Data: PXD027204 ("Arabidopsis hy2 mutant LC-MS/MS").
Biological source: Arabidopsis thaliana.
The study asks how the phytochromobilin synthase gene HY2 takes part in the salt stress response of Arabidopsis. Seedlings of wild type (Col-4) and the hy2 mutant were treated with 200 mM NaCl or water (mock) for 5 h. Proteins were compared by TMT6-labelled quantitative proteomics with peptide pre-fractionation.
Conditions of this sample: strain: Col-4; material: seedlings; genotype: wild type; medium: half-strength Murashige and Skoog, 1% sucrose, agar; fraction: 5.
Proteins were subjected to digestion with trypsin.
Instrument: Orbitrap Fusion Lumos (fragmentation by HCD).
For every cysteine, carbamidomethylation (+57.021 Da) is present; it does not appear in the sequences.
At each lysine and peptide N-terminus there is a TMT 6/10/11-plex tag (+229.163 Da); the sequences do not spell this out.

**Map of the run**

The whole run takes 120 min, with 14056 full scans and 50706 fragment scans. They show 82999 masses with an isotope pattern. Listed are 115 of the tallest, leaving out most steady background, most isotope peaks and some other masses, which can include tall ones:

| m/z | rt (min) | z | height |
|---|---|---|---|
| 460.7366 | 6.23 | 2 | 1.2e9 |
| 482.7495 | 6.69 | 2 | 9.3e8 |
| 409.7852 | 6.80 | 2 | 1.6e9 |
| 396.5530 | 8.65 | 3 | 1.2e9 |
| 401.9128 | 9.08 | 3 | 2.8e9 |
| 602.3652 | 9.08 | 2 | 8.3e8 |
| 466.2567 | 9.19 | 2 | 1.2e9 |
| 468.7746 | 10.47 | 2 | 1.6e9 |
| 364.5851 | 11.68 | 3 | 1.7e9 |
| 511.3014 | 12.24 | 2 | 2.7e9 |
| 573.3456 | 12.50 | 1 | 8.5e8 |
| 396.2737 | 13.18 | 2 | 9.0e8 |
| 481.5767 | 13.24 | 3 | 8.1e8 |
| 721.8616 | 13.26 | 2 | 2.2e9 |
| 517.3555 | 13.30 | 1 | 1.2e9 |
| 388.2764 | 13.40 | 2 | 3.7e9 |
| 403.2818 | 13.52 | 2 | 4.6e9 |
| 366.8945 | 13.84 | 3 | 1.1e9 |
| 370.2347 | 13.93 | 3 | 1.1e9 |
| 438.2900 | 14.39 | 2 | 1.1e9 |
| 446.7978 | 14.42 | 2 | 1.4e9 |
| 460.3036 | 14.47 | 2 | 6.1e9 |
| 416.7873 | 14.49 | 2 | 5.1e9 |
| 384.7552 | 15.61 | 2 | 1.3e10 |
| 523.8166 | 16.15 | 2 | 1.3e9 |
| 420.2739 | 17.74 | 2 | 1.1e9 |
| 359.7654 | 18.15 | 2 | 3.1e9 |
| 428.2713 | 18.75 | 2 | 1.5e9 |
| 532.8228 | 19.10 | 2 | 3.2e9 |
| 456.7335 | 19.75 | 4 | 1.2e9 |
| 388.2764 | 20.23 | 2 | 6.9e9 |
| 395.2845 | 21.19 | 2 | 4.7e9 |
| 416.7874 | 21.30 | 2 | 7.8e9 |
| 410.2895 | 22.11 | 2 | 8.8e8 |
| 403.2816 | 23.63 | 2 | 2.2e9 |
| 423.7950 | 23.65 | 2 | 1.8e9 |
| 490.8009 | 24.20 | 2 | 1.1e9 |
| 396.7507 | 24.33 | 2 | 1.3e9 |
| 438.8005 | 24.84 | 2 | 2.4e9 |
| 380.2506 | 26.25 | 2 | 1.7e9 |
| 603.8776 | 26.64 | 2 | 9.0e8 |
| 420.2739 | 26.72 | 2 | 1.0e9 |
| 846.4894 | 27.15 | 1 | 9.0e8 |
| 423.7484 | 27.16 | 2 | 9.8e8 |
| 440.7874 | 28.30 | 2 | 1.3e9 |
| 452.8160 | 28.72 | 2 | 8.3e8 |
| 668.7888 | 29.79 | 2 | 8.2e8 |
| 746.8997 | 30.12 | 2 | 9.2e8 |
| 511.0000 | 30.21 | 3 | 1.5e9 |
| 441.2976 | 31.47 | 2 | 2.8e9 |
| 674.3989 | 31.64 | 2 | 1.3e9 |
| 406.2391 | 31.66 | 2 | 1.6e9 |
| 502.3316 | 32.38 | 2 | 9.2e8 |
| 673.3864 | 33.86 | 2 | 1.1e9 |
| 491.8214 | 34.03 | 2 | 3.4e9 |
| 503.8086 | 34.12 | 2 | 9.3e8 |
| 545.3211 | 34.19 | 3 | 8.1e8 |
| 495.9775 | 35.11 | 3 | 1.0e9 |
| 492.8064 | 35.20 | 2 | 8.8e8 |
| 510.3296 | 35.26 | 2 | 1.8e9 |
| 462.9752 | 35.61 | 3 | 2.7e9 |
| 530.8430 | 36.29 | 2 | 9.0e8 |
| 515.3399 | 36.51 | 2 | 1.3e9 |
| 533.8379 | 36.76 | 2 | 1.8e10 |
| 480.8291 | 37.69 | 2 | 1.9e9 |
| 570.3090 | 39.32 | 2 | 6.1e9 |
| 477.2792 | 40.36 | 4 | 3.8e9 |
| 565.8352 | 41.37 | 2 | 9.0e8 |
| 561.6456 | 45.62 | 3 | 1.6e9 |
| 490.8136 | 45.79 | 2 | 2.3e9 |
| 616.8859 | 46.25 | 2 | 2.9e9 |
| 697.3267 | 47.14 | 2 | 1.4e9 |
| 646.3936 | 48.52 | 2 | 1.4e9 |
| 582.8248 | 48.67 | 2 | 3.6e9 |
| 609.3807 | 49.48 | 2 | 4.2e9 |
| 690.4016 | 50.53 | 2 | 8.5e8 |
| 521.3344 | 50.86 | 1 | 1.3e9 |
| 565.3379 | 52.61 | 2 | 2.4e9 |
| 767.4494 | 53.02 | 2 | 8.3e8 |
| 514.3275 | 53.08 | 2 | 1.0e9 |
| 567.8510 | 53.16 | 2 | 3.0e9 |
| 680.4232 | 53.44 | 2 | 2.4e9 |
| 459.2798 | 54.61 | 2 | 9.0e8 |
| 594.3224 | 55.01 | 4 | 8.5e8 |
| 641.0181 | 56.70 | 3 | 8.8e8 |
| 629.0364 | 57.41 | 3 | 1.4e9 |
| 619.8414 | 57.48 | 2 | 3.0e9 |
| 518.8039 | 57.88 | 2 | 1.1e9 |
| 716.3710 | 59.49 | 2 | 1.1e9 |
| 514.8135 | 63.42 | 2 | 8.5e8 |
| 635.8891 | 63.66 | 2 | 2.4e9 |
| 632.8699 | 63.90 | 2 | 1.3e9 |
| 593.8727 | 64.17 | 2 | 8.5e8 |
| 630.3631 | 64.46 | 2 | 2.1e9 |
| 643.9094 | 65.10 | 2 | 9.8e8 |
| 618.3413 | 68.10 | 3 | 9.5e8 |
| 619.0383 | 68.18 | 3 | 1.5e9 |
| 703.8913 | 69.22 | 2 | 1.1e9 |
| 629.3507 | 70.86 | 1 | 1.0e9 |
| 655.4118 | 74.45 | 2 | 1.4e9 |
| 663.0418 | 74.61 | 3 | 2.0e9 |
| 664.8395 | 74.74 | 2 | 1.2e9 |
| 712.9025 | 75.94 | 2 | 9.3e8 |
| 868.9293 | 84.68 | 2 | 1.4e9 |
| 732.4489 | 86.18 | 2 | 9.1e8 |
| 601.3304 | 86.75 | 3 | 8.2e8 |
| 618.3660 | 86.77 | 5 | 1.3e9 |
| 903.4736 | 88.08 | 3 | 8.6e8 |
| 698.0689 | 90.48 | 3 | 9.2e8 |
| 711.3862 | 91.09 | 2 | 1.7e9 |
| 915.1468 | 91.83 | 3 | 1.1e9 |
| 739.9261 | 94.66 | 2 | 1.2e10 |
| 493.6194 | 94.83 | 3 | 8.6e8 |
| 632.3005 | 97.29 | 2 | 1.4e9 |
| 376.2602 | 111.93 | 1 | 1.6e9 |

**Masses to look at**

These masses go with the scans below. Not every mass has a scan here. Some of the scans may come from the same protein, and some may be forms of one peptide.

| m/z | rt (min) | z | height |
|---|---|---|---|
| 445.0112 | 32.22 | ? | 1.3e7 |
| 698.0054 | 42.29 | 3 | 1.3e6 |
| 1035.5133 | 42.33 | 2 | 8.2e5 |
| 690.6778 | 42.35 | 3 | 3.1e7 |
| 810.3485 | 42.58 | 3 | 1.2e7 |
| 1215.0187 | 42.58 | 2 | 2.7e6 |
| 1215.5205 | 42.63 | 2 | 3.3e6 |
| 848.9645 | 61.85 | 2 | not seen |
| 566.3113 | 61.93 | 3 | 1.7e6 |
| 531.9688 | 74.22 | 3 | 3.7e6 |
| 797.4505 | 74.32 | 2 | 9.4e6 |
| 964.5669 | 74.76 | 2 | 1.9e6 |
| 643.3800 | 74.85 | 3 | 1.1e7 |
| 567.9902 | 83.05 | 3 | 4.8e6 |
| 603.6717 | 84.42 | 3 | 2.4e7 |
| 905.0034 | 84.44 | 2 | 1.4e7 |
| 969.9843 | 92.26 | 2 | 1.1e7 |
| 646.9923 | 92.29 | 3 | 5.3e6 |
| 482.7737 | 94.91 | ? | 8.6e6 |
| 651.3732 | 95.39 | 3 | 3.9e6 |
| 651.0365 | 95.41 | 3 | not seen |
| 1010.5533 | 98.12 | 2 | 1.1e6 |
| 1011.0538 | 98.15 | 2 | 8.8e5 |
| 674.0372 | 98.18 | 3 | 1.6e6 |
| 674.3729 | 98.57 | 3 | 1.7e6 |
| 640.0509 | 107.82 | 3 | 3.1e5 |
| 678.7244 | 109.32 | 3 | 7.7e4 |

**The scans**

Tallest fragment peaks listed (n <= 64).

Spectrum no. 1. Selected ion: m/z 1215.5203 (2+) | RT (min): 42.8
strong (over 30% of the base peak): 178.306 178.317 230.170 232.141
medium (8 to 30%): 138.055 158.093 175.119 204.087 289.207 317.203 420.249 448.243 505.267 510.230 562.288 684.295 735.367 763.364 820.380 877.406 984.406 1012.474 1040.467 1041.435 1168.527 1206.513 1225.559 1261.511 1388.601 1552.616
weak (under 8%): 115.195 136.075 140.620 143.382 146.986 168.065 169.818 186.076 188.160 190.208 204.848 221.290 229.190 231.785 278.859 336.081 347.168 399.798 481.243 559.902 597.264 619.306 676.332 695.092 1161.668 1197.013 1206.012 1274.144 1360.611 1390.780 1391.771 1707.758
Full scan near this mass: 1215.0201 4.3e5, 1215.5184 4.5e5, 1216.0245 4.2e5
Peak identities: 175.119 y1 | 232.141 y2 | 347.168 y3 | 510.230 y4 | 597.264 y5 | 684.295 y6 | 984.406 y9 | 1041.435 y10 | 1261.511 y12 | 1552.616 y14 | 317.203 b1 | 448.243 b2 | 505.267 b3 | 562.288 b4 | 619.306 b5 | 676.332 b6 | 763.364 b7 | 820.380 b8 | 877.406 b9 | 1040.467 b10 | 1168.527 b11 | 1225.559 b12 | 1388.601 b13 | 158.093 y1-NH3 | 289.207 a1 | 420.249 a2 | 735.367 a7 | 1012.474 a10 | 1360.611 a13 | 1206.012 p-H2O²⁺ | 1206.513 p-NH3²⁺ | 136.075 immonium Y | 230.170 cleaved tag
Putative peptide: SMGGGGSGGYQGYGGNESSYDGR picked at isotope +1
Confidence: high, 99%
Protein: Heterogeneous nuclear ribonucleoprotein 1 (RNP1, Q8W034)

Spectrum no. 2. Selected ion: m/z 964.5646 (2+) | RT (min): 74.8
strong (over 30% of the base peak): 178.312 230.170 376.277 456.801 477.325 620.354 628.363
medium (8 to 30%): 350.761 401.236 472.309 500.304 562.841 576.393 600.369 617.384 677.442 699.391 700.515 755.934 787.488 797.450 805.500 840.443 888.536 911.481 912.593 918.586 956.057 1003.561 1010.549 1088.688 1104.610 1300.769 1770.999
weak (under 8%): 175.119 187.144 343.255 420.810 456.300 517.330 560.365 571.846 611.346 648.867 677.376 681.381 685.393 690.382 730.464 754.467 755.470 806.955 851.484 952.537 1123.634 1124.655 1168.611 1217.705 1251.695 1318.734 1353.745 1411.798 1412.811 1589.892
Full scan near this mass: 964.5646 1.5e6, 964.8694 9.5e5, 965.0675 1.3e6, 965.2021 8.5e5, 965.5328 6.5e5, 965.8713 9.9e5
Peak identities: 376.277 y1 | 477.325 y2 | 576.393 y3 | 677.442 y4 | 805.500 y5 | 918.586 y6 | 1088.688 y8 | 1300.769 y10 | 401.236 b2 | 500.304 b3 | 628.363 b4 | 840.443 b6 | 911.481 b7 | 1010.549 b8 | 1123.634 b9 | 1251.695 b10 | 787.488 y5-H2O | 1411.798 y11-NH3 | 755.934 y12-NH3²⁺ | 472.309 a3 | 600.369 a4 | 956.057 p-NH3²⁺ | 230.170 cleaved tag | 1412.811 y11-NH3 isotope
Putative peptide: GNVQPDAVLQTVTK
Confidence: high, 99%
Protein: Copper transport protein ATX1 (ATX1, Q94BT9)

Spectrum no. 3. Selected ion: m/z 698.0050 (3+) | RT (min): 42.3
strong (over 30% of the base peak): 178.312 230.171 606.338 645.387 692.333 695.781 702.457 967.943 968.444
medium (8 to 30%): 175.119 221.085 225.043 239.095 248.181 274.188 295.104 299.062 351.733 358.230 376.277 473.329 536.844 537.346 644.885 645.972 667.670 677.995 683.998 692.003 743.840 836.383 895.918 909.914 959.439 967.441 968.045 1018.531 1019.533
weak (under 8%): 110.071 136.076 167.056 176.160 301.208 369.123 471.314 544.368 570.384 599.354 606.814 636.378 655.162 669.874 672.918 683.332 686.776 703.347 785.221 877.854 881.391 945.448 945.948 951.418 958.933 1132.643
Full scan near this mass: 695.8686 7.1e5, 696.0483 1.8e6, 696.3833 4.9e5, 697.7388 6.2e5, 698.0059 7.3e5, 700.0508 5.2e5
Peak identities: 175.119 y1 | 274.188 y2 | 606.338 y6 | 881.391 y8 | 695.781 y12²⁺ | 702.457 b2 | 351.733 b2²⁺ | 743.840 b8²⁺ | 836.383 b11²⁺ | 909.914 b12²⁺ | 703.347 y7-H2O | 686.776 y12-H2O²⁺ | 692.003 p-H2O³⁺ | 692.333 p-NH3³⁺ | 230.171 cleaved tag
Putative peptide: KDTCPECDGAGFVR plus a sodium ion in place of a proton (+21.982 Da), site not determined
Confidence: low, 40%
Protein: Transmembrane protein (AN1_LOCUS21006, A0A654FXJ4), if the peptide is right

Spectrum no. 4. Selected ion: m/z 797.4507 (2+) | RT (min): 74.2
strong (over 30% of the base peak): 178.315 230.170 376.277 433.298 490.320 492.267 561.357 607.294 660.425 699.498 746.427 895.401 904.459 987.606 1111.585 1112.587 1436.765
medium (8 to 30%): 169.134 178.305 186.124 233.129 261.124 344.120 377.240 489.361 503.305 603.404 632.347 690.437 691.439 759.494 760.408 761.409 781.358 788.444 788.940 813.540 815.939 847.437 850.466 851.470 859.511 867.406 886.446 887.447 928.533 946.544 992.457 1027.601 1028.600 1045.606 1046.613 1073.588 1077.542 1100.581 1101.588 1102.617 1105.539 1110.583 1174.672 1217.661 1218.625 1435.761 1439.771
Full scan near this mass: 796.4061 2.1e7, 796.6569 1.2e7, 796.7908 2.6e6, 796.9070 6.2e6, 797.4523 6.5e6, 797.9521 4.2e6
Peak identities: 376.277 y1 | 489.361 y2 | 699.498 y4 | 813.540 y5 | 987.606 y7 | 1217.661 y9 | 377.240 b1 | 492.267 b2 | 607.294 b3 | 781.358 b5 | 895.401 b6 | 992.457 b7 | 1105.539 b8 | 1218.625 b9 | 867.406 a6 | 1077.542 a8 | 788.444 p-H2O²⁺ | 788.940 p-NH3²⁺ | 230.170 cleaved tag
Putative peptide: FDDSSNPLLK
Confidence: high, 99%
Protein: Cytosolic sulfotransferase 18 (SOT18, Q9C9C9)
Probable second peptide in the scan: ATTEQSGPVGGDNVDSNVLPYCSINK (4+), giving 490.320 y2 | 503.305 b3 | 603.404 y3 | 632.347 b4 | 690.437 y4 | 760.408 b5 | 847.437 b6 | 850.466 y5 | 904.459 b7 | 1100.581 b9 | 1110.583 y7

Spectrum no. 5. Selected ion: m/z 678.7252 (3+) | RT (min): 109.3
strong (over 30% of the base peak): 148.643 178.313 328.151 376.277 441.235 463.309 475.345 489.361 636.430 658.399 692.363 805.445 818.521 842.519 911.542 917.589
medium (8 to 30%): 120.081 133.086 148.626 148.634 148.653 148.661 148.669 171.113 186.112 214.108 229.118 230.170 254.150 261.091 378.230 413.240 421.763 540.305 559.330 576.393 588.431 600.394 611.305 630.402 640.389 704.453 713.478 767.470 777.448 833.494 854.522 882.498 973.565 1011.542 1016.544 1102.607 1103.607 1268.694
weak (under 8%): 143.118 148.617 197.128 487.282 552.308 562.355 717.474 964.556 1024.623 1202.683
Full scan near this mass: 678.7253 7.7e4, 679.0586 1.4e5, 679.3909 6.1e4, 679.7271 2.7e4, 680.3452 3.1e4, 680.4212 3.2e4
Peak identities: 376.277 y1 | 463.309 y2 | 576.393 y3 | 704.453 y4 | 833.494 y5 | 600.394 b4 | 713.478 b5 | 842.519 b6 | 973.565 b7 | 1102.607 b8 | 230.170 cleaved tag | 1103.607 b8 isotope
Putative peptide: ALSVLEMEVEQISK
Confidence: high, 99%
Protein: Glutamine--fructose-6-phosphate aminotransferase [isomerizing] 1 (GFAT1, Q9LIP9)

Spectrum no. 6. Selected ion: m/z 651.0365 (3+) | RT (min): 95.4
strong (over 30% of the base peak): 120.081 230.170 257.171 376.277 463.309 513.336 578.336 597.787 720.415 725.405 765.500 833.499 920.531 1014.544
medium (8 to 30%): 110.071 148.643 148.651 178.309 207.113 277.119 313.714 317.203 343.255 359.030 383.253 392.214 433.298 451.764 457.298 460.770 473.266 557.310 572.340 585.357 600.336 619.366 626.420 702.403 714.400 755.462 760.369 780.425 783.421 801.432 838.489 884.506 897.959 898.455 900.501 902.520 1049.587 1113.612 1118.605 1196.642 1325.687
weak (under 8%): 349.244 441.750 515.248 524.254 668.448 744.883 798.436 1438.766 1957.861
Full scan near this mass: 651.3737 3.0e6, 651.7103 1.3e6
Peak identities: 376.277 y1 | 513.336 y2 | 257.171 y2²⁺ | 626.420 y3 | 313.714 y3²⁺ | 755.462 y4 | 884.506 y5 | 1118.605 y7 | 343.255 b1 | 619.366 b3 | 720.415 b4 | 833.499 b5 | 920.531 b6 | 1196.642 b8 | 1325.687 b9 | 1438.766 b10 | 1014.544 y6-NH3 | 702.403 b4-H2O | 902.520 b6-H2O | 1049.587 b7-H2O | 277.119 internal FE | 110.071 immonium H | 120.081 immonium F | 230.170 cleaved tag
Putative peptide: LFETISFEELHK
Confidence: high, 99%
Protein: Probable ethanolamine kinase (EMB1187, O81024)

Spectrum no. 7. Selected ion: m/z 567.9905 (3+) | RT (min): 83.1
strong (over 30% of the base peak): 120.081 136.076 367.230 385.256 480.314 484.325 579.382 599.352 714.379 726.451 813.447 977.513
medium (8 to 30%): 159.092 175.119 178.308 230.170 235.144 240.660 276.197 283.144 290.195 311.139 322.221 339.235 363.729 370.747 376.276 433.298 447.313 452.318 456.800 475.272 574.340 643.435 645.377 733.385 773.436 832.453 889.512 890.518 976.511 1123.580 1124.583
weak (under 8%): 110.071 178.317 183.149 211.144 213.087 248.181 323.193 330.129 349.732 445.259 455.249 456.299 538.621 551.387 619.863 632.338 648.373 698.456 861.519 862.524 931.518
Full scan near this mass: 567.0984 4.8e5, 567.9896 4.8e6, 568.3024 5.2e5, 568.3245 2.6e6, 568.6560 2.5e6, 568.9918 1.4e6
Peak identities: 175.119 y1 | 385.256 y3 | 484.325 y4 | 599.352 y5 | 714.379 y6 | 813.447 y7 | 976.511 y8 | 1123.580 y9 | 367.230 b1 | 480.314 b2 | 240.660 b2²⁺ | 579.382 b3 | 290.195 b3²⁺ | 726.451 b4 | 363.729 b4²⁺ | 889.512 b5 | 445.259 b5²⁺ | 339.235 a1 | 452.318 a2 | 551.387 a3 | 698.456 a4 | 861.519 a5 | 183.149 internal PI-CO | 211.144 internal PI | 283.144 internal FY-CO | 311.139 internal FY | 330.129 internal VDD | 110.071 immonium H | 120.081 immonium F | 136.076 immonium Y | 230.170 cleaved tag | 862.524 a5 isotope
Putative peptide: HIVFYVDDVPIR
Confidence: high, 99%
Protein: Probable xyloglucan endotransglucosylase/hydrolase protein 6 (XTH6, Q8LF99)
Probable second peptide in the scan: ASSVAQVVTSLQER (3+), giving 475.272 b3 | 574.340 b4 | 632.338 y5 | 645.377 b5 | 733.385 y6 | 773.436 b6 | 832.453 y7 | 931.518 y8

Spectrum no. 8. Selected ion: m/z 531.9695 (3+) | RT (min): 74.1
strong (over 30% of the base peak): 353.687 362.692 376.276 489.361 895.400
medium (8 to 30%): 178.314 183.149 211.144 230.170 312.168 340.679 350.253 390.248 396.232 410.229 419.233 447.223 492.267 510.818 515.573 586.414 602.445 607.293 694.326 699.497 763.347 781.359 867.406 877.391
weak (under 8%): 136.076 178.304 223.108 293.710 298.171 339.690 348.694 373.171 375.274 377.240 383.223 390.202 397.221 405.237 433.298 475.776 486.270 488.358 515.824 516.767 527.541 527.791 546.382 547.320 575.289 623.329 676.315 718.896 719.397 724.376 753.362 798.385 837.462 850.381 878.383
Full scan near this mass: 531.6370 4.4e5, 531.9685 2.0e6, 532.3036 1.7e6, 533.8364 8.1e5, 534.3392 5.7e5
Same neutral mass as scan 4, in a different charge state and at about the same time. Recurring here: that scan's b1, b2, b3, b5, b6, y1, y2 and y4.
Peak identities: 376.276 y1 | 489.361 y2 | 602.445 y3 | 699.497 y4 | 350.253 y4²⁺ | 377.240 b1 | 492.267 b2 | 607.293 b3 | 694.326 b4 | 781.359 b5 | 895.400 b6 | 676.315 b4-H2O | 763.347 b5-H2O | 877.391 b6-H2O | 878.383 b6-NH3 | 753.362 a5 | 867.406 a6 | 183.149 internal PL-CO | 211.144 internal PL | 230.170 cleaved tag
Putative peptide: FDDSSNPLLK
Confidence: high, 99%
Protein: Cytosolic sulfotransferase 18 (SOT18, Q9C9C9)

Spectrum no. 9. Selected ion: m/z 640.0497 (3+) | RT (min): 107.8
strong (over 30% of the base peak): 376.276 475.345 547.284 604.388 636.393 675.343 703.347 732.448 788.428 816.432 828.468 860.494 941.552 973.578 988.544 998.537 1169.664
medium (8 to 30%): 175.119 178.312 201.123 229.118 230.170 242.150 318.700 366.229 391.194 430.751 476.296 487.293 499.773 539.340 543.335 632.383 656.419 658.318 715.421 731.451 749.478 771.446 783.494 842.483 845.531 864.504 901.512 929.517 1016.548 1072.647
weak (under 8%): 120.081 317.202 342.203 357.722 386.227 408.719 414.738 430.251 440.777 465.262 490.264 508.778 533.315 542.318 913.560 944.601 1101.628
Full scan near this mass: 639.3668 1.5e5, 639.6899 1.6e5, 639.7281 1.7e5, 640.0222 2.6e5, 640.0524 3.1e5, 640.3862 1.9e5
Peak identities: 376.276 y1 | 539.340 y2 | 636.393 y3 | 318.700 y3²⁺ | 749.478 y4 | 864.504 y5 | 430.251 b2 | 543.335 b3 | 656.419 b4 | 771.446 b5 | 828.468 b6 | 941.552 b7 | 1169.664 b9 | 732.448 y4-NH3 | 913.560 a7 | 342.203 internal IID | 230.170 cleaved tag
Putative peptide: EAIIDGLLDLPYK
Confidence: high, 99%
Protein: Glutamine--fructose-6-phosphate aminotransferase [isomerizing] 1 (GFAT1, Q9LIP9)
Probable second peptide in the scan: SPSSDLLSILQGVTDR (3+), giving 175.119 y1 | 391.194 y3 | 490.264 y4 | 547.284 y5 | 675.343 y6 | 703.347 b5 | 788.428 y7 | 816.432 b6 | 901.512 y8 | 929.517 b7 | 988.544 y9 | 1016.548 b8 | 1101.628 y10

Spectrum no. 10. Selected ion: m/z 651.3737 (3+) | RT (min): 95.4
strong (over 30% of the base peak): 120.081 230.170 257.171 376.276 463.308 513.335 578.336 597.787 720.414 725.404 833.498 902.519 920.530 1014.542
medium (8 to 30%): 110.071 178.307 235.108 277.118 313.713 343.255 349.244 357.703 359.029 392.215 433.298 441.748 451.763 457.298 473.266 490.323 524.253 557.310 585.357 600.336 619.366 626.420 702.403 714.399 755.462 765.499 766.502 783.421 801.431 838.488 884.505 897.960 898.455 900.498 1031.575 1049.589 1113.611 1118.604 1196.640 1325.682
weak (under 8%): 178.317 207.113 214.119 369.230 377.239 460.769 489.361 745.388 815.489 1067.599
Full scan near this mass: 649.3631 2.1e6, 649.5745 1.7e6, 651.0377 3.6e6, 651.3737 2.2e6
Peak identities: 376.276 y1 | 513.335 y2 | 257.171 y2²⁺ | 626.420 y3 | 313.713 y3²⁺ | 755.462 y4 | 884.505 y5 | 1031.575 y6 | 1118.604 y7 | 343.255 b1 | 490.323 b2 | 619.366 b3 | 720.414 b4 | 833.498 b5 | 920.530 b6 | 1067.599 b7 | 1196.640 b8 | 1325.682 b9 | 369.230 y4-H2O²⁺ | 1014.542 y6-NH3 | 702.403 b4-H2O | 815.489 b5-H2O | 902.519 b6-H2O | 1049.589 b7-H2O | 207.113 internal SF-CO | 235.108 internal SF | 277.118 internal FE | 110.071 immonium H | 120.081 immonium F | 230.170 cleaved tag
Putative peptide: LFETISFEELHK picked at isotope +1
Confidence: high, 99%
Protein: Probable ethanolamine kinase (EMB1187, O81024)

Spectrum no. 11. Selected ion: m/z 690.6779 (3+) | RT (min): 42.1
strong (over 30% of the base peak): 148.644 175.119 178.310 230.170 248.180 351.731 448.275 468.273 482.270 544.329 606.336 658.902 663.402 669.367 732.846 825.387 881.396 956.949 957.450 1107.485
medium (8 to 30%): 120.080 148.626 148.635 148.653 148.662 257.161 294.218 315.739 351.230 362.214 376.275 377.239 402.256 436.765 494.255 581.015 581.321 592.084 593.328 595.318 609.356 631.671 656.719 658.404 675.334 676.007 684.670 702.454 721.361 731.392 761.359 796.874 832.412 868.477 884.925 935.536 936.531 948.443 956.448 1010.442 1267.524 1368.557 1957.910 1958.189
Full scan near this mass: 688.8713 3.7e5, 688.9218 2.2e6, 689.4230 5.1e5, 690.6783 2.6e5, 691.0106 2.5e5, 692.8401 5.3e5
Peak identities: 175.119 y1 | 606.336 y6 | 721.361 y7 | 881.396 y8 | 1010.442 y9 | 1107.485 y10 | 1267.524 y11 | 1368.557 y12 | 294.218 b1²⁺ | 702.454 b2 | 351.731 b2²⁺ | 402.256 b3²⁺ | 482.270 b4²⁺ | 595.318 b6²⁺ | 675.334 b7²⁺ | 732.846 b8²⁺ | 761.359 b9²⁺ | 796.874 b10²⁺ | 825.387 b11²⁺ | 257.161 y2-NH3 | 684.670 p-H2O³⁺ | 120.080 immonium F | 230.170 cleaved tag
Putative peptide: KDTCPECDGAGFVR
Confidence: high, 99%
Protein: Transmembrane protein (AN1_LOCUS21006, A0A654FXJ4)

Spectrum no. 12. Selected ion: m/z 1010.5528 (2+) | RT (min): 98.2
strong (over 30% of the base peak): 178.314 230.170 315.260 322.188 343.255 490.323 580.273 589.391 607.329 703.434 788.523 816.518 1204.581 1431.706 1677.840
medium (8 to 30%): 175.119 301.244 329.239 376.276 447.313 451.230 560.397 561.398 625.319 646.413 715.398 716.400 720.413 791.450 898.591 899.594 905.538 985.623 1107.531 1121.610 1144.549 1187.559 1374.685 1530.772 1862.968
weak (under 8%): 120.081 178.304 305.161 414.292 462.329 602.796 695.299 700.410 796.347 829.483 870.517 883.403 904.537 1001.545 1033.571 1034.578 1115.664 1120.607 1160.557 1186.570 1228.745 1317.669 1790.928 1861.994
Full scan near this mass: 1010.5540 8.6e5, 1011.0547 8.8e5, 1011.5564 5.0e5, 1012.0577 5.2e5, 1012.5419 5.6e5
Peak identities: 175.119 y1 | 322.188 y2 | 451.230 y3 | 580.273 y4 | 695.299 y5 | 796.347 y6 | 1107.531 y9 | 1204.581 y10 | 602.796 y10²⁺ | 1317.669 y11 | 1374.685 y12 | 1431.706 y13 | 1530.772 y14 | 1677.840 y15 | 343.255 b1 | 490.323 b2 | 589.391 b3 | 646.413 b4 | 703.434 b5 | 816.518 b6 | 305.161 y2-NH3 | 1186.570 y10-H2O | 1187.559 y10-NH3 | 315.260 a1 | 462.329 a2 | 561.398 a3 | 788.523 a6 | 1001.545 p-H2O²⁺ | 625.319 internal PPTLTD | 120.081 immonium F | 230.170 cleaved tag
Putative peptide: IFVGGLPPTLTDEEFR
Confidence: high, 99%
Protein: Heterogeneous nuclear ribonucleoprotein 1 (RNP1, Q8W034)
Probable second peptide in the scan: VYDIAIESPLQLAK (2+), giving 376.276 y1 | 447.313 y2 | 560.397 y3 | 607.329 b3 | 720.413 b4 | 791.450 b5 | 898.591 y6 | 904.537 b6 | 985.623 y7 | 1033.571 b7 | 1120.607 b8

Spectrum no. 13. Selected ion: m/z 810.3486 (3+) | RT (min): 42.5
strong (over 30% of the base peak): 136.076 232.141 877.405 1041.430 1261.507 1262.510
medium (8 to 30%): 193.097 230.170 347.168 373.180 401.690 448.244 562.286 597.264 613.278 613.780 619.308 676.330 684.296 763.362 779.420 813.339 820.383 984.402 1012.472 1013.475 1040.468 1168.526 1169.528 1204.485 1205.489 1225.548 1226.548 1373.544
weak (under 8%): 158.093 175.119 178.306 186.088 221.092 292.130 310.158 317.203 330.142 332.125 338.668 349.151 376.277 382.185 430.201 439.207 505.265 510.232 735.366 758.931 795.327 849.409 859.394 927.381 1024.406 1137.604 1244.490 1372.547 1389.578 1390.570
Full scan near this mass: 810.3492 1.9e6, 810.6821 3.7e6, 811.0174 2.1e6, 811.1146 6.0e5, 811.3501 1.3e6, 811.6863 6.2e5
Peak identities: 175.119 y1 | 232.141 y2 | 347.168 y3 | 510.232 y4 | 597.264 y5 | 684.296 y6 | 813.339 y7 | 927.381 y8 | 984.402 y9 | 1041.430 y10 | 1204.485 y11 | 1261.507 y12 | 1389.578 y13 | 317.203 b1 | 448.244 b2 | 505.265 b3 | 562.286 b4 | 619.308 b5 | 676.330 b6 | 763.362 b7 | 820.383 b8 | 877.405 b9 | 1040.468 b10 | 1168.526 b11 | 1225.548 b12 | 158.093 y1-NH3 | 330.142 y3-NH3 | 795.327 y7-H2O | 1024.406 y10-NH3 | 1244.490 y12-NH3 | 1372.547 y13-NH3 | 859.394 b9-H2O | 735.366 a7 | 849.409 a9 | 1012.472 a10 | 186.088 internal QG | 193.097 internal GY-CO | 221.092 internal GY | 292.130 internal YQ | 349.151 internal GYQ | 136.076 immonium Y | 230.170 cleaved tag | 1013.475 a10 isotope | 1169.528 b11 isotope | 1205.489 y11 isotope | 1226.548 b12 isotope | 1262.510 y12 isotope | 1373.544 y13-NH3 isotope | 1390.570 y13 isotope
Putative peptide: SMGGGGSGGYQGYGGNESSYDGR
Confidence: high, 99%
Protein: Heterogeneous nuclear ribonucleoprotein 1 (RNP1, Q8W034)

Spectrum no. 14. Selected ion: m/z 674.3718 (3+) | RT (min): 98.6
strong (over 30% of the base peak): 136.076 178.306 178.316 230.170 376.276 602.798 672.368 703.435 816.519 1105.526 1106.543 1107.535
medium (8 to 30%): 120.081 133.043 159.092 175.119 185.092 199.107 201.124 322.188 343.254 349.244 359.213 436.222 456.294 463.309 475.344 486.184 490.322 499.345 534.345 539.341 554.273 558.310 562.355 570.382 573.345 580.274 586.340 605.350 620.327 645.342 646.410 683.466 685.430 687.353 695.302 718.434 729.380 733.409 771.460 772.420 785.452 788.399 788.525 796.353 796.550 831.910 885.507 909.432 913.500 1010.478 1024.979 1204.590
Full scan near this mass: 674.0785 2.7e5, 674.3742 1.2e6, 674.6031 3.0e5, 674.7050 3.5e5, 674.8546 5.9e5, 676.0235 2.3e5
Peak identities: 175.119 y1 | 322.188 y2 | 580.274 y4 | 695.302 y5 | 796.353 y6 | 909.432 y7 | 1010.478 y8 | 1107.535 y9 | 554.273 y9²⁺ | 1204.590 y10 | 602.798 y10²⁺ | 343.254 b1 | 490.322 b2 | 646.410 b4 | 703.435 b5 | 816.519 b6 | 685.430 b5-H2O | 788.525 a6 | 120.081 immonium F | 230.170 cleaved tag
Putative peptide: IFVGGLPPTLTDEEFR picked at isotope +1
Confidence: high, 99%
Protein: Heterogeneous nuclear ribonucleoprotein 1 (RNP1, Q8W034)

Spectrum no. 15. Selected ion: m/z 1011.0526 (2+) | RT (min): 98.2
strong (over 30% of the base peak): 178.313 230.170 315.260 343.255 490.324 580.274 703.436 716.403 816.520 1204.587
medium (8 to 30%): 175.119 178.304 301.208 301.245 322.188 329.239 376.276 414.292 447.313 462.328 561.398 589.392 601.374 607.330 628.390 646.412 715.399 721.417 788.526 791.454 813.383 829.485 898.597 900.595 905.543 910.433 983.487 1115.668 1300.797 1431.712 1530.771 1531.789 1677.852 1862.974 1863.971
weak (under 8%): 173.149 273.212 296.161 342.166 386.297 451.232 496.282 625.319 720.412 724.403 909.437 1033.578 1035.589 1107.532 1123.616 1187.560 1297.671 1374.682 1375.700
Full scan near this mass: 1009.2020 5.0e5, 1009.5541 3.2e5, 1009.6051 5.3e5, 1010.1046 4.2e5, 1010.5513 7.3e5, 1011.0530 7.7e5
Peak identities: 175.119 y1 | 322.188 y2 | 451.232 y3 | 580.274 y4 | 909.437 y7 | 1107.532 y9 | 1204.587 y10 | 1374.682 y12 | 1431.712 y13 | 1530.771 y14 | 1677.852 y15 | 343.255 b1 | 490.324 b2 | 589.392 b3 | 646.412 b4 | 703.436 b5 | 816.520 b6 | 1187.560 y10-NH3 | 315.260 a1 | 462.328 a2 | 561.398 a3 | 788.526 a6 | 296.161 internal PPT | 625.319 internal PPTLTD | 230.170 cleaved tag | 910.433 y7 isotope
Putative peptide: IFVGGLPPTLTDEEFR picked at isotope +1
Confidence: high, 99%
Protein: Heterogeneous nuclear ribonucleoprotein 1 (RNP1, Q8W034)

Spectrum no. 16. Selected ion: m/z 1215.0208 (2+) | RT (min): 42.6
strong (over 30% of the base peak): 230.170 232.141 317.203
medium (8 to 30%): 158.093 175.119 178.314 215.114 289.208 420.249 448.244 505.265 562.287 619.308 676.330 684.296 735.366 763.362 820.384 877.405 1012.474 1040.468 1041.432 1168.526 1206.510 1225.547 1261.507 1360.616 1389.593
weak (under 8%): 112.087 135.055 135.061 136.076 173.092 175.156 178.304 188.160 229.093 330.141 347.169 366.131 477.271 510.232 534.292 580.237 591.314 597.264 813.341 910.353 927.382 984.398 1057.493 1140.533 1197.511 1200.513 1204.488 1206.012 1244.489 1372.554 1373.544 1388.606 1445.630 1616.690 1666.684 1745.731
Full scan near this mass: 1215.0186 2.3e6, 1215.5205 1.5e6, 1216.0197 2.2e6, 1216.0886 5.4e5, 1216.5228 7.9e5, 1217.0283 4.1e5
The same neutral mass as scan 13, at another charge and at about the same time. Shared peaks include scan 13's y5, y6, y7, y8, y9, y10, y11 and y12.
Peak identities: 175.119 y1 | 232.141 y2 | 347.169 y3 | 510.232 y4 | 597.264 y5 | 684.296 y6 | 813.341 y7 | 927.382 y8 | 984.398 y9 | 1041.432 y10 | 1204.488 y11 | 1261.507 y12 | 1666.684 y16 | 317.203 b1 | 448.244 b2 | 505.265 b3 | 562.287 b4 | 619.308 b5 | 676.330 b6 | 763.362 b7 | 820.384 b8 | 877.405 b9 | 1040.468 b10 | 1168.526 b11 | 1225.547 b12 | 1388.606 b13 | 1445.630 b14 | 1616.690 b16 | 1745.731 b17 | 158.093 y1-NH3 | 215.114 y2-NH3 | 330.141 y3-NH3 | 580.237 y5-NH3 | 910.353 y8-NH3 | 1244.489 y12-NH3 | 1372.554 y13-NH3 | 289.208 a1 | 420.249 a2 | 477.271 a3 | 534.292 a4 | 591.314 a5 | 735.366 a7 | 1012.474 a10 | 1140.533 a11 | 1360.616 a13 | 1206.012 p-H2O²⁺ | 1206.510 p-NH3²⁺ | 229.093 internal GGN | 366.131 internal SYD | 112.087 immonium R-NH3 | 136.076 immonium Y | 230.170 cleaved tag
Putative peptide: SMGGGGSGGYQGYGGNESSYDGR
Confidence: high, 99%
Protein: Heterogeneous nuclear ribonucleoprotein 1 (RNP1, Q8W034)

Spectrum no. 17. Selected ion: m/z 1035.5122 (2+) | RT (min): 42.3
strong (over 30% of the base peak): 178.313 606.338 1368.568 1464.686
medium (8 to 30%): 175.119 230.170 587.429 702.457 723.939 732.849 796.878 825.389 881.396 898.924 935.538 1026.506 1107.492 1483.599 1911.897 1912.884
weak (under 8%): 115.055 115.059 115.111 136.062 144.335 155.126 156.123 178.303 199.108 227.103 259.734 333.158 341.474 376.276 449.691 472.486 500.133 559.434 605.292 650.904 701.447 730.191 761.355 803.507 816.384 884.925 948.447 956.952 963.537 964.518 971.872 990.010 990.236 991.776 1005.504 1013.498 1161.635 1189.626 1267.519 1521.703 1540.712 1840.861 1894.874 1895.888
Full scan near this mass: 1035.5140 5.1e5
Same neutral mass as scan 11, at another charge and at about the same time. Shared peaks include that scan's b10²⁺, b11²⁺, y1, y6, y8, y10, y11 and y12.
Peak identities: 175.119 y1 | 606.338 y6 | 881.396 y8 | 1107.492 y10 | 1267.519 y11 | 1368.568 y12 | 1483.599 y13 | 587.429 b1 | 702.457 b2 | 803.507 b3 | 963.537 b4 | 1189.626 b6 | 1464.686 b8 | 732.849 b8²⁺ | 1521.703 b9 | 761.355 b9²⁺ | 796.878 b10²⁺ | 825.389 b11²⁺ | 898.924 b12²⁺ | 816.384 b11-H2O²⁺ | 559.434 a1 | 935.538 a4 | 1161.635 a6 | 1026.506 p-H2O²⁺ | 199.108 internal PE-CO | 227.103 internal PE | 333.158 internal GAGF | 230.170 cleaved tag
Putative peptide: KDTCPECDGAGFVR
Confidence: high, 99%
Protein: Transmembrane protein (AN1_LOCUS21006, A0A654FXJ4)

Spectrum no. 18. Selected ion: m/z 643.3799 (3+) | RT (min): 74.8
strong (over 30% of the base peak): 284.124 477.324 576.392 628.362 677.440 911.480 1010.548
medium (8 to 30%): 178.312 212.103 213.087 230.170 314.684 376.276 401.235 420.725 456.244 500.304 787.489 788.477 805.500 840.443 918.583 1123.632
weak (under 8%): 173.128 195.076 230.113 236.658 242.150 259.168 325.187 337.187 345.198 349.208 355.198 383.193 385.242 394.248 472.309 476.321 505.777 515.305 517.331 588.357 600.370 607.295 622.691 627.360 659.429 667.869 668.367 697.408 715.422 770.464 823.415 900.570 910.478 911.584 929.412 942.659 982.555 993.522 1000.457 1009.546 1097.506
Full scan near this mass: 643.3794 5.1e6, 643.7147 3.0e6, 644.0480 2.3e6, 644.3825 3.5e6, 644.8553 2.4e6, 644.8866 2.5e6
Same neutral mass as scan 2, at another charge and at about the same time. The peaks in common include that scan's b8, b9, y1, y2, y3, y4, y5 and y6.
Peak identities: 376.276 y1 | 477.324 y2 | 576.392 y3 | 677.440 y4 | 805.500 y5 | 918.583 y6 | 401.235 b2 | 500.304 b3 | 628.362 b4 | 840.443 b6 | 911.480 b7 | 1010.548 b8 | 1123.632 b9 | 659.429 y4-H2O | 787.489 y5-H2O | 788.477 y5-NH3 | 394.248 y5-H2O²⁺ | 900.570 y6-H2O | 823.415 b6-NH3 | 993.522 b8-NH3 | 472.309 a3 | 600.370 a4 | 982.555 a8 | 212.103 internal QT-H2O | 213.087 internal PD | 230.113 internal QT | 242.150 internal LQ | 284.124 internal PDA | 325.187 internal VQP | 383.193 internal PDAV | 230.170 cleaved tag
Putative peptide: GNVQPDAVLQTVTK
Confidence: high, 99%
Protein: Copper transport protein ATX1 (ATX1, Q94BT9)

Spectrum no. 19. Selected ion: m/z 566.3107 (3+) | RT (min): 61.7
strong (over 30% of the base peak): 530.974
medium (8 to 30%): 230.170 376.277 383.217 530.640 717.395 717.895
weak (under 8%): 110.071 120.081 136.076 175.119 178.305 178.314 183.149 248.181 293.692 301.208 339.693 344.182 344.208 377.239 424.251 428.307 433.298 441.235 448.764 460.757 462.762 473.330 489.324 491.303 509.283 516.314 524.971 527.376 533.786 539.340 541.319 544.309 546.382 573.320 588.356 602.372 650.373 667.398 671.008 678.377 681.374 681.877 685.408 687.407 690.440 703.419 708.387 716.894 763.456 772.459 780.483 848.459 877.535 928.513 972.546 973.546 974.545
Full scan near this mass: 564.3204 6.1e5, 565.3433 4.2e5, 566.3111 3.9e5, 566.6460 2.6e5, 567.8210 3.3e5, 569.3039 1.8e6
Peak identities: 376.277 y1 | 491.303 y2 | 588.356 y3 | 717.395 y4 | 301.208 b1 | 602.372 b4 | 703.419 b5 | 685.408 b5-H2O | 848.459 p²⁺ | 120.081 immonium F | 230.170 cleaved tag
Putative peptide: ASTLTFEEPDK picked at isotope +1
Confidence: medium, 80%
Protein: Probable ethanolamine kinase (EMB1187, O81024), if the peptide is right

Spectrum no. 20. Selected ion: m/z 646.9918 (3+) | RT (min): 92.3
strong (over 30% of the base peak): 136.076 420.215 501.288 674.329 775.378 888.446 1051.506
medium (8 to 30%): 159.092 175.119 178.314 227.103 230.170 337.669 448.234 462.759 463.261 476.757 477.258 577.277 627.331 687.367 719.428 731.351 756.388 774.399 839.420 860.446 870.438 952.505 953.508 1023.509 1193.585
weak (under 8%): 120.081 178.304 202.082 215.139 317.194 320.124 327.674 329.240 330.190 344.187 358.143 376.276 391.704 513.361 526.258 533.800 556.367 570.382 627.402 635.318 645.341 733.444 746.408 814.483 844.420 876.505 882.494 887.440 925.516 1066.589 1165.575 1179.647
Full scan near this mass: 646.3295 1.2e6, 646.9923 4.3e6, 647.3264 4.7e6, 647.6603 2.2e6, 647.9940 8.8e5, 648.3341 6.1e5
Peak identities: 175.119 y1 | 317.194 y3 | 448.234 y4 | 577.277 y5 | 674.329 y6 | 337.669 y6²⁺ | 775.378 y7 | 1165.575 y10 | 329.240 b1 | 501.288 b3 | 687.367 b4 | 774.399 b5 | 888.446 b6 | 1051.506 b7 | 756.388 b5-H2O | 870.438 b6-H2O | 746.408 a5 | 860.446 a6 | 1023.509 a7 | 202.082 internal SN | 215.139 internal LT | 227.103 internal PE | 358.143 internal PEM | 136.076 immonium Y | 159.092 immonium W | 230.170 cleaved tag
Putative peptide: VGDWSNYLTPEMAAR
Confidence: high, 99%
Protein: Cytosolic sulfotransferase 18 (SOT18, Q9C9C9)

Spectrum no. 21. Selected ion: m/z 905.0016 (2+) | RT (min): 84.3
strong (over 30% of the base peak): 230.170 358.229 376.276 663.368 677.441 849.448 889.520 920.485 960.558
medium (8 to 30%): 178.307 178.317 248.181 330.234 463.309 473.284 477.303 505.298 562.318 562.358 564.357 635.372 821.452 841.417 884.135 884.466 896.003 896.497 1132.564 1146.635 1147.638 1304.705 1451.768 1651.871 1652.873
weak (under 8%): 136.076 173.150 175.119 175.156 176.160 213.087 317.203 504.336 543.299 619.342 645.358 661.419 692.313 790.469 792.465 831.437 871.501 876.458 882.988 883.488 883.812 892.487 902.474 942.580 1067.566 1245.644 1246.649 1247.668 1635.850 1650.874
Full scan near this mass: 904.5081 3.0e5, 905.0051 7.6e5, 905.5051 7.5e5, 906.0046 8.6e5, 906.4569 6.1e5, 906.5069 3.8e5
Peak identities: 376.276 y1 | 463.309 y2 | 564.357 y3 | 677.441 y4 | 792.465 y5 | 889.520 y6 | 960.558 y7 | 1146.635 y8 | 1304.705 y10 | 1451.768 y11 | 358.229 b1 | 505.298 b2 | 562.318 b3 | 663.368 b4 | 849.448 b5 | 920.485 b6 | 1132.564 b8 | 1245.644 b9 | 645.358 b4-H2O | 831.437 b5-H2O | 902.474 b6-H2O | 330.234 a1 | 477.303 a2 | 635.372 a4 | 821.452 a5 | 892.487 a6 | 896.003 p-H2O²⁺ | 896.497 p-NH3²⁺ | 213.087 internal PD | 230.170 cleaved tag | 1147.638 y8 isotope | 1246.649 b9 isotope
Putative peptide: QFGTWAPDITSK
Confidence: high, 99%
Protein: Rhodanese-like/PpiC domain-containing protein 12, chloroplastic (At5g19370, Q93WI0)

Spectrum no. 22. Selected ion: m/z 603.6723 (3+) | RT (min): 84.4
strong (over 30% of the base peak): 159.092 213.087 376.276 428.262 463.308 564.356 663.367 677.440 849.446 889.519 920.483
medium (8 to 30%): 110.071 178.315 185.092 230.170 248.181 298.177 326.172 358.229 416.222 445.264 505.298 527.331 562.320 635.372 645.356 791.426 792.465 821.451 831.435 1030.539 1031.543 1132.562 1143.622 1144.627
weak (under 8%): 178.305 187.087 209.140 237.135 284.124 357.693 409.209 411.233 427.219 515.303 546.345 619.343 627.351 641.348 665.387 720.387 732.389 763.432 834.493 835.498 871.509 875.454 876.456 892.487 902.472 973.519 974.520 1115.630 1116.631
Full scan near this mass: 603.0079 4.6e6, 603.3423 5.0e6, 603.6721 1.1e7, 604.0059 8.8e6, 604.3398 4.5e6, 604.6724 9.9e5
Same neutral mass as scan 21, at another charge and at about the same time. The peaks in common include that scan's b6, b8, y1, y2, y3, y4, y5 and y6.
Peak identities: 376.276 y1 | 463.308 y2 | 564.356 y3 | 677.440 y4 | 792.465 y5 | 889.519 y6 | 445.264 y6²⁺ | 358.229 b1 | 505.298 b2 | 562.320 b3 | 663.367 b4 | 849.446 b5 | 920.483 b6 | 1132.562 b8 | 546.345 y3-H2O | 871.509 y6-H2O | 645.356 b4-H2O | 831.435 b5-H2O | 902.472 b6-H2O | 635.372 a4 | 821.451 a5 | 892.487 a6 | 185.092 internal PD-CO | 213.087 internal PD | 284.124 internal APD | 326.172 internal PDI | 427.219 internal PDIT | 159.092 immonium W | 230.170 cleaved tag
Putative peptide: QFGTWAPDITSK
Confidence: high, 99%
Protein: Rhodanese-like/PpiC domain-containing protein 12, chloroplastic (At5g19370, Q93WI0)

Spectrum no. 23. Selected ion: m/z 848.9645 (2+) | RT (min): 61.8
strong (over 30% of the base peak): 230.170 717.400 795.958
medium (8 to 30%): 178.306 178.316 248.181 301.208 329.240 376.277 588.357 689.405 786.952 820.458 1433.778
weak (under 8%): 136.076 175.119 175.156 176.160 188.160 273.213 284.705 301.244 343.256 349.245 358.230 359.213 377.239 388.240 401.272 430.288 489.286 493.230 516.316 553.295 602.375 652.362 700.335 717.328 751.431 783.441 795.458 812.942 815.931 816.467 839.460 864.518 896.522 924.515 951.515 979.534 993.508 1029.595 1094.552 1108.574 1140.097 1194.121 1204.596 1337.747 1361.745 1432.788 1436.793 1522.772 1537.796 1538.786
Peak identities: 376.277 y1 | 588.357 y3 | 717.400 y4 | 993.508 y6 | 1094.552 y7 | 301.208 b1 | 388.240 b2 | 489.286 b3 | 602.375 b4 | 979.534 b7 | 1108.574 b8 | 273.213 a1 | 839.460 p-H2O²⁺ | 230.170 cleaved tag
Putative peptide: ASTLTFEEPDK picked at isotope +1
Confidence: high, 99%
Protein: Probable ethanolamine kinase (EMB1187, O81024)

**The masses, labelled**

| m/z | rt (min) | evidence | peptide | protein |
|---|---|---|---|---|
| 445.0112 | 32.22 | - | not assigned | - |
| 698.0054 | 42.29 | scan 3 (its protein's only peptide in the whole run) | KDTCPECDGAGFVR plus a sodium ion in place of a proton (+21.982 Da), site not determined (only a guess) | Transmembrane protein (A0A654FXJ4), if the peptide is right (rests on one peptide) |
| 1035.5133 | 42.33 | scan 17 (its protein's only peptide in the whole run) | KDTCPECDGAGFVR | Transmembrane protein (A0A654FXJ4) (rests on one peptide) |
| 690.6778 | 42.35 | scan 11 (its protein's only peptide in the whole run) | KDTCPECDGAGFVR | Transmembrane protein (A0A654FXJ4) (rests on one peptide) |
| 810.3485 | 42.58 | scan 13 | SMGGGGSGGYQGYGGNESSYDGR | RNP1 |
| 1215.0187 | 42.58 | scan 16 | SMGGGGSGGYQGYGGNESSYDGR | RNP1 |
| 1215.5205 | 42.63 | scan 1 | SMGGGGSGGYQGYGGNESSYDGR picked at isotope +1 | RNP1 |
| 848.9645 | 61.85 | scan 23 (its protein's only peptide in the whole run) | ASTLTFEEPDK picked at isotope +1 | EMB1187 (rests on one peptide) |
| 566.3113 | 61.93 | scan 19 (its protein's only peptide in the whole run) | ASTLTFEEPDK picked at isotope +1 (uncertain) | EMB1187, if the peptide is right (rests on one peptide) |
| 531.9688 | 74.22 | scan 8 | FDDSSNPLLK | SOT18 |
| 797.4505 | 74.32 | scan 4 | FDDSSNPLLK | SOT18 |
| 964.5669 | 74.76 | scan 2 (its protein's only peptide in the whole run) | GNVQPDAVLQTVTK | ATX1 (rests on one peptide) |
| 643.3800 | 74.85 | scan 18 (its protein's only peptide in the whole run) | GNVQPDAVLQTVTK | ATX1 (rests on one peptide) |
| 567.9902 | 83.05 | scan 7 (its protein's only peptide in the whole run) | HIVFYVDDVPIR | XTH6 (rests on one peptide) |
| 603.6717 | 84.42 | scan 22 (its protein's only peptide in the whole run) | QFGTWAPDITSK | At5g19370 (rests on one peptide) |
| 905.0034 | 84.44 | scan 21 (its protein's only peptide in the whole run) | QFGTWAPDITSK | At5g19370 (rests on one peptide) |
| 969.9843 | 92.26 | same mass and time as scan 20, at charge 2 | VGDWSNYLTPEMAAR | SOT18 |
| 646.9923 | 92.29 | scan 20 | VGDWSNYLTPEMAAR | SOT18 |
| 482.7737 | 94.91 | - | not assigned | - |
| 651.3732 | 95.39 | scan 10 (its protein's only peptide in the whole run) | LFETISFEELHK picked at isotope +1 | EMB1187 (rests on one peptide) |
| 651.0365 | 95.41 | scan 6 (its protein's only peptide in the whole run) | LFETISFEELHK | EMB1187 (rests on one peptide) |
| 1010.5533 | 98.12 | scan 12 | IFVGGLPPTLTDEEFR | RNP1 |
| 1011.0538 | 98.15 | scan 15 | IFVGGLPPTLTDEEFR picked at isotope +1 | RNP1 |
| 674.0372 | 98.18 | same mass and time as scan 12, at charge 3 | IFVGGLPPTLTDEEFR | RNP1 |
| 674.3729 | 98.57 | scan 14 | IFVGGLPPTLTDEEFR picked at isotope +1 | RNP1 |
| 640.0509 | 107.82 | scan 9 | EAIIDGLLDLPYK | GFAT1 |
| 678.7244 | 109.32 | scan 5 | ALSVLEMEVEQISK | GFAT1 |

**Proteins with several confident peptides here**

- Scans 1, 12, 13, 14, 15 and 16: 2 peptides of Heterogeneous nuclear ribonucleoprotein 1 (RNP1, Q8W034). These scans cover residues 112-127 and 198-220 of its 411 residues.
- Scans 4, 8 and 20: 2 peptides of Cytosolic sulfotransferase 18 (SOT18, Q9C9C9). These scans cover residues 112-121 and 317-331 of its 350 residues.
- Scans 5 and 9: 2 peptides of Glutamine--fructose-6-phosphate aminotransferase [isomerizing] 1 (GFAT1, Q9LIP9). These scans cover residues 295-308 and 498-510 of its 677 residues.
- Scans 6, 10 and 23: 2 peptides of Probable ethanolamine kinase (EMB1187, O81024). These scans cover residues 187-197 and 200-211 of its 374 residues. Scan 19 may belong here too.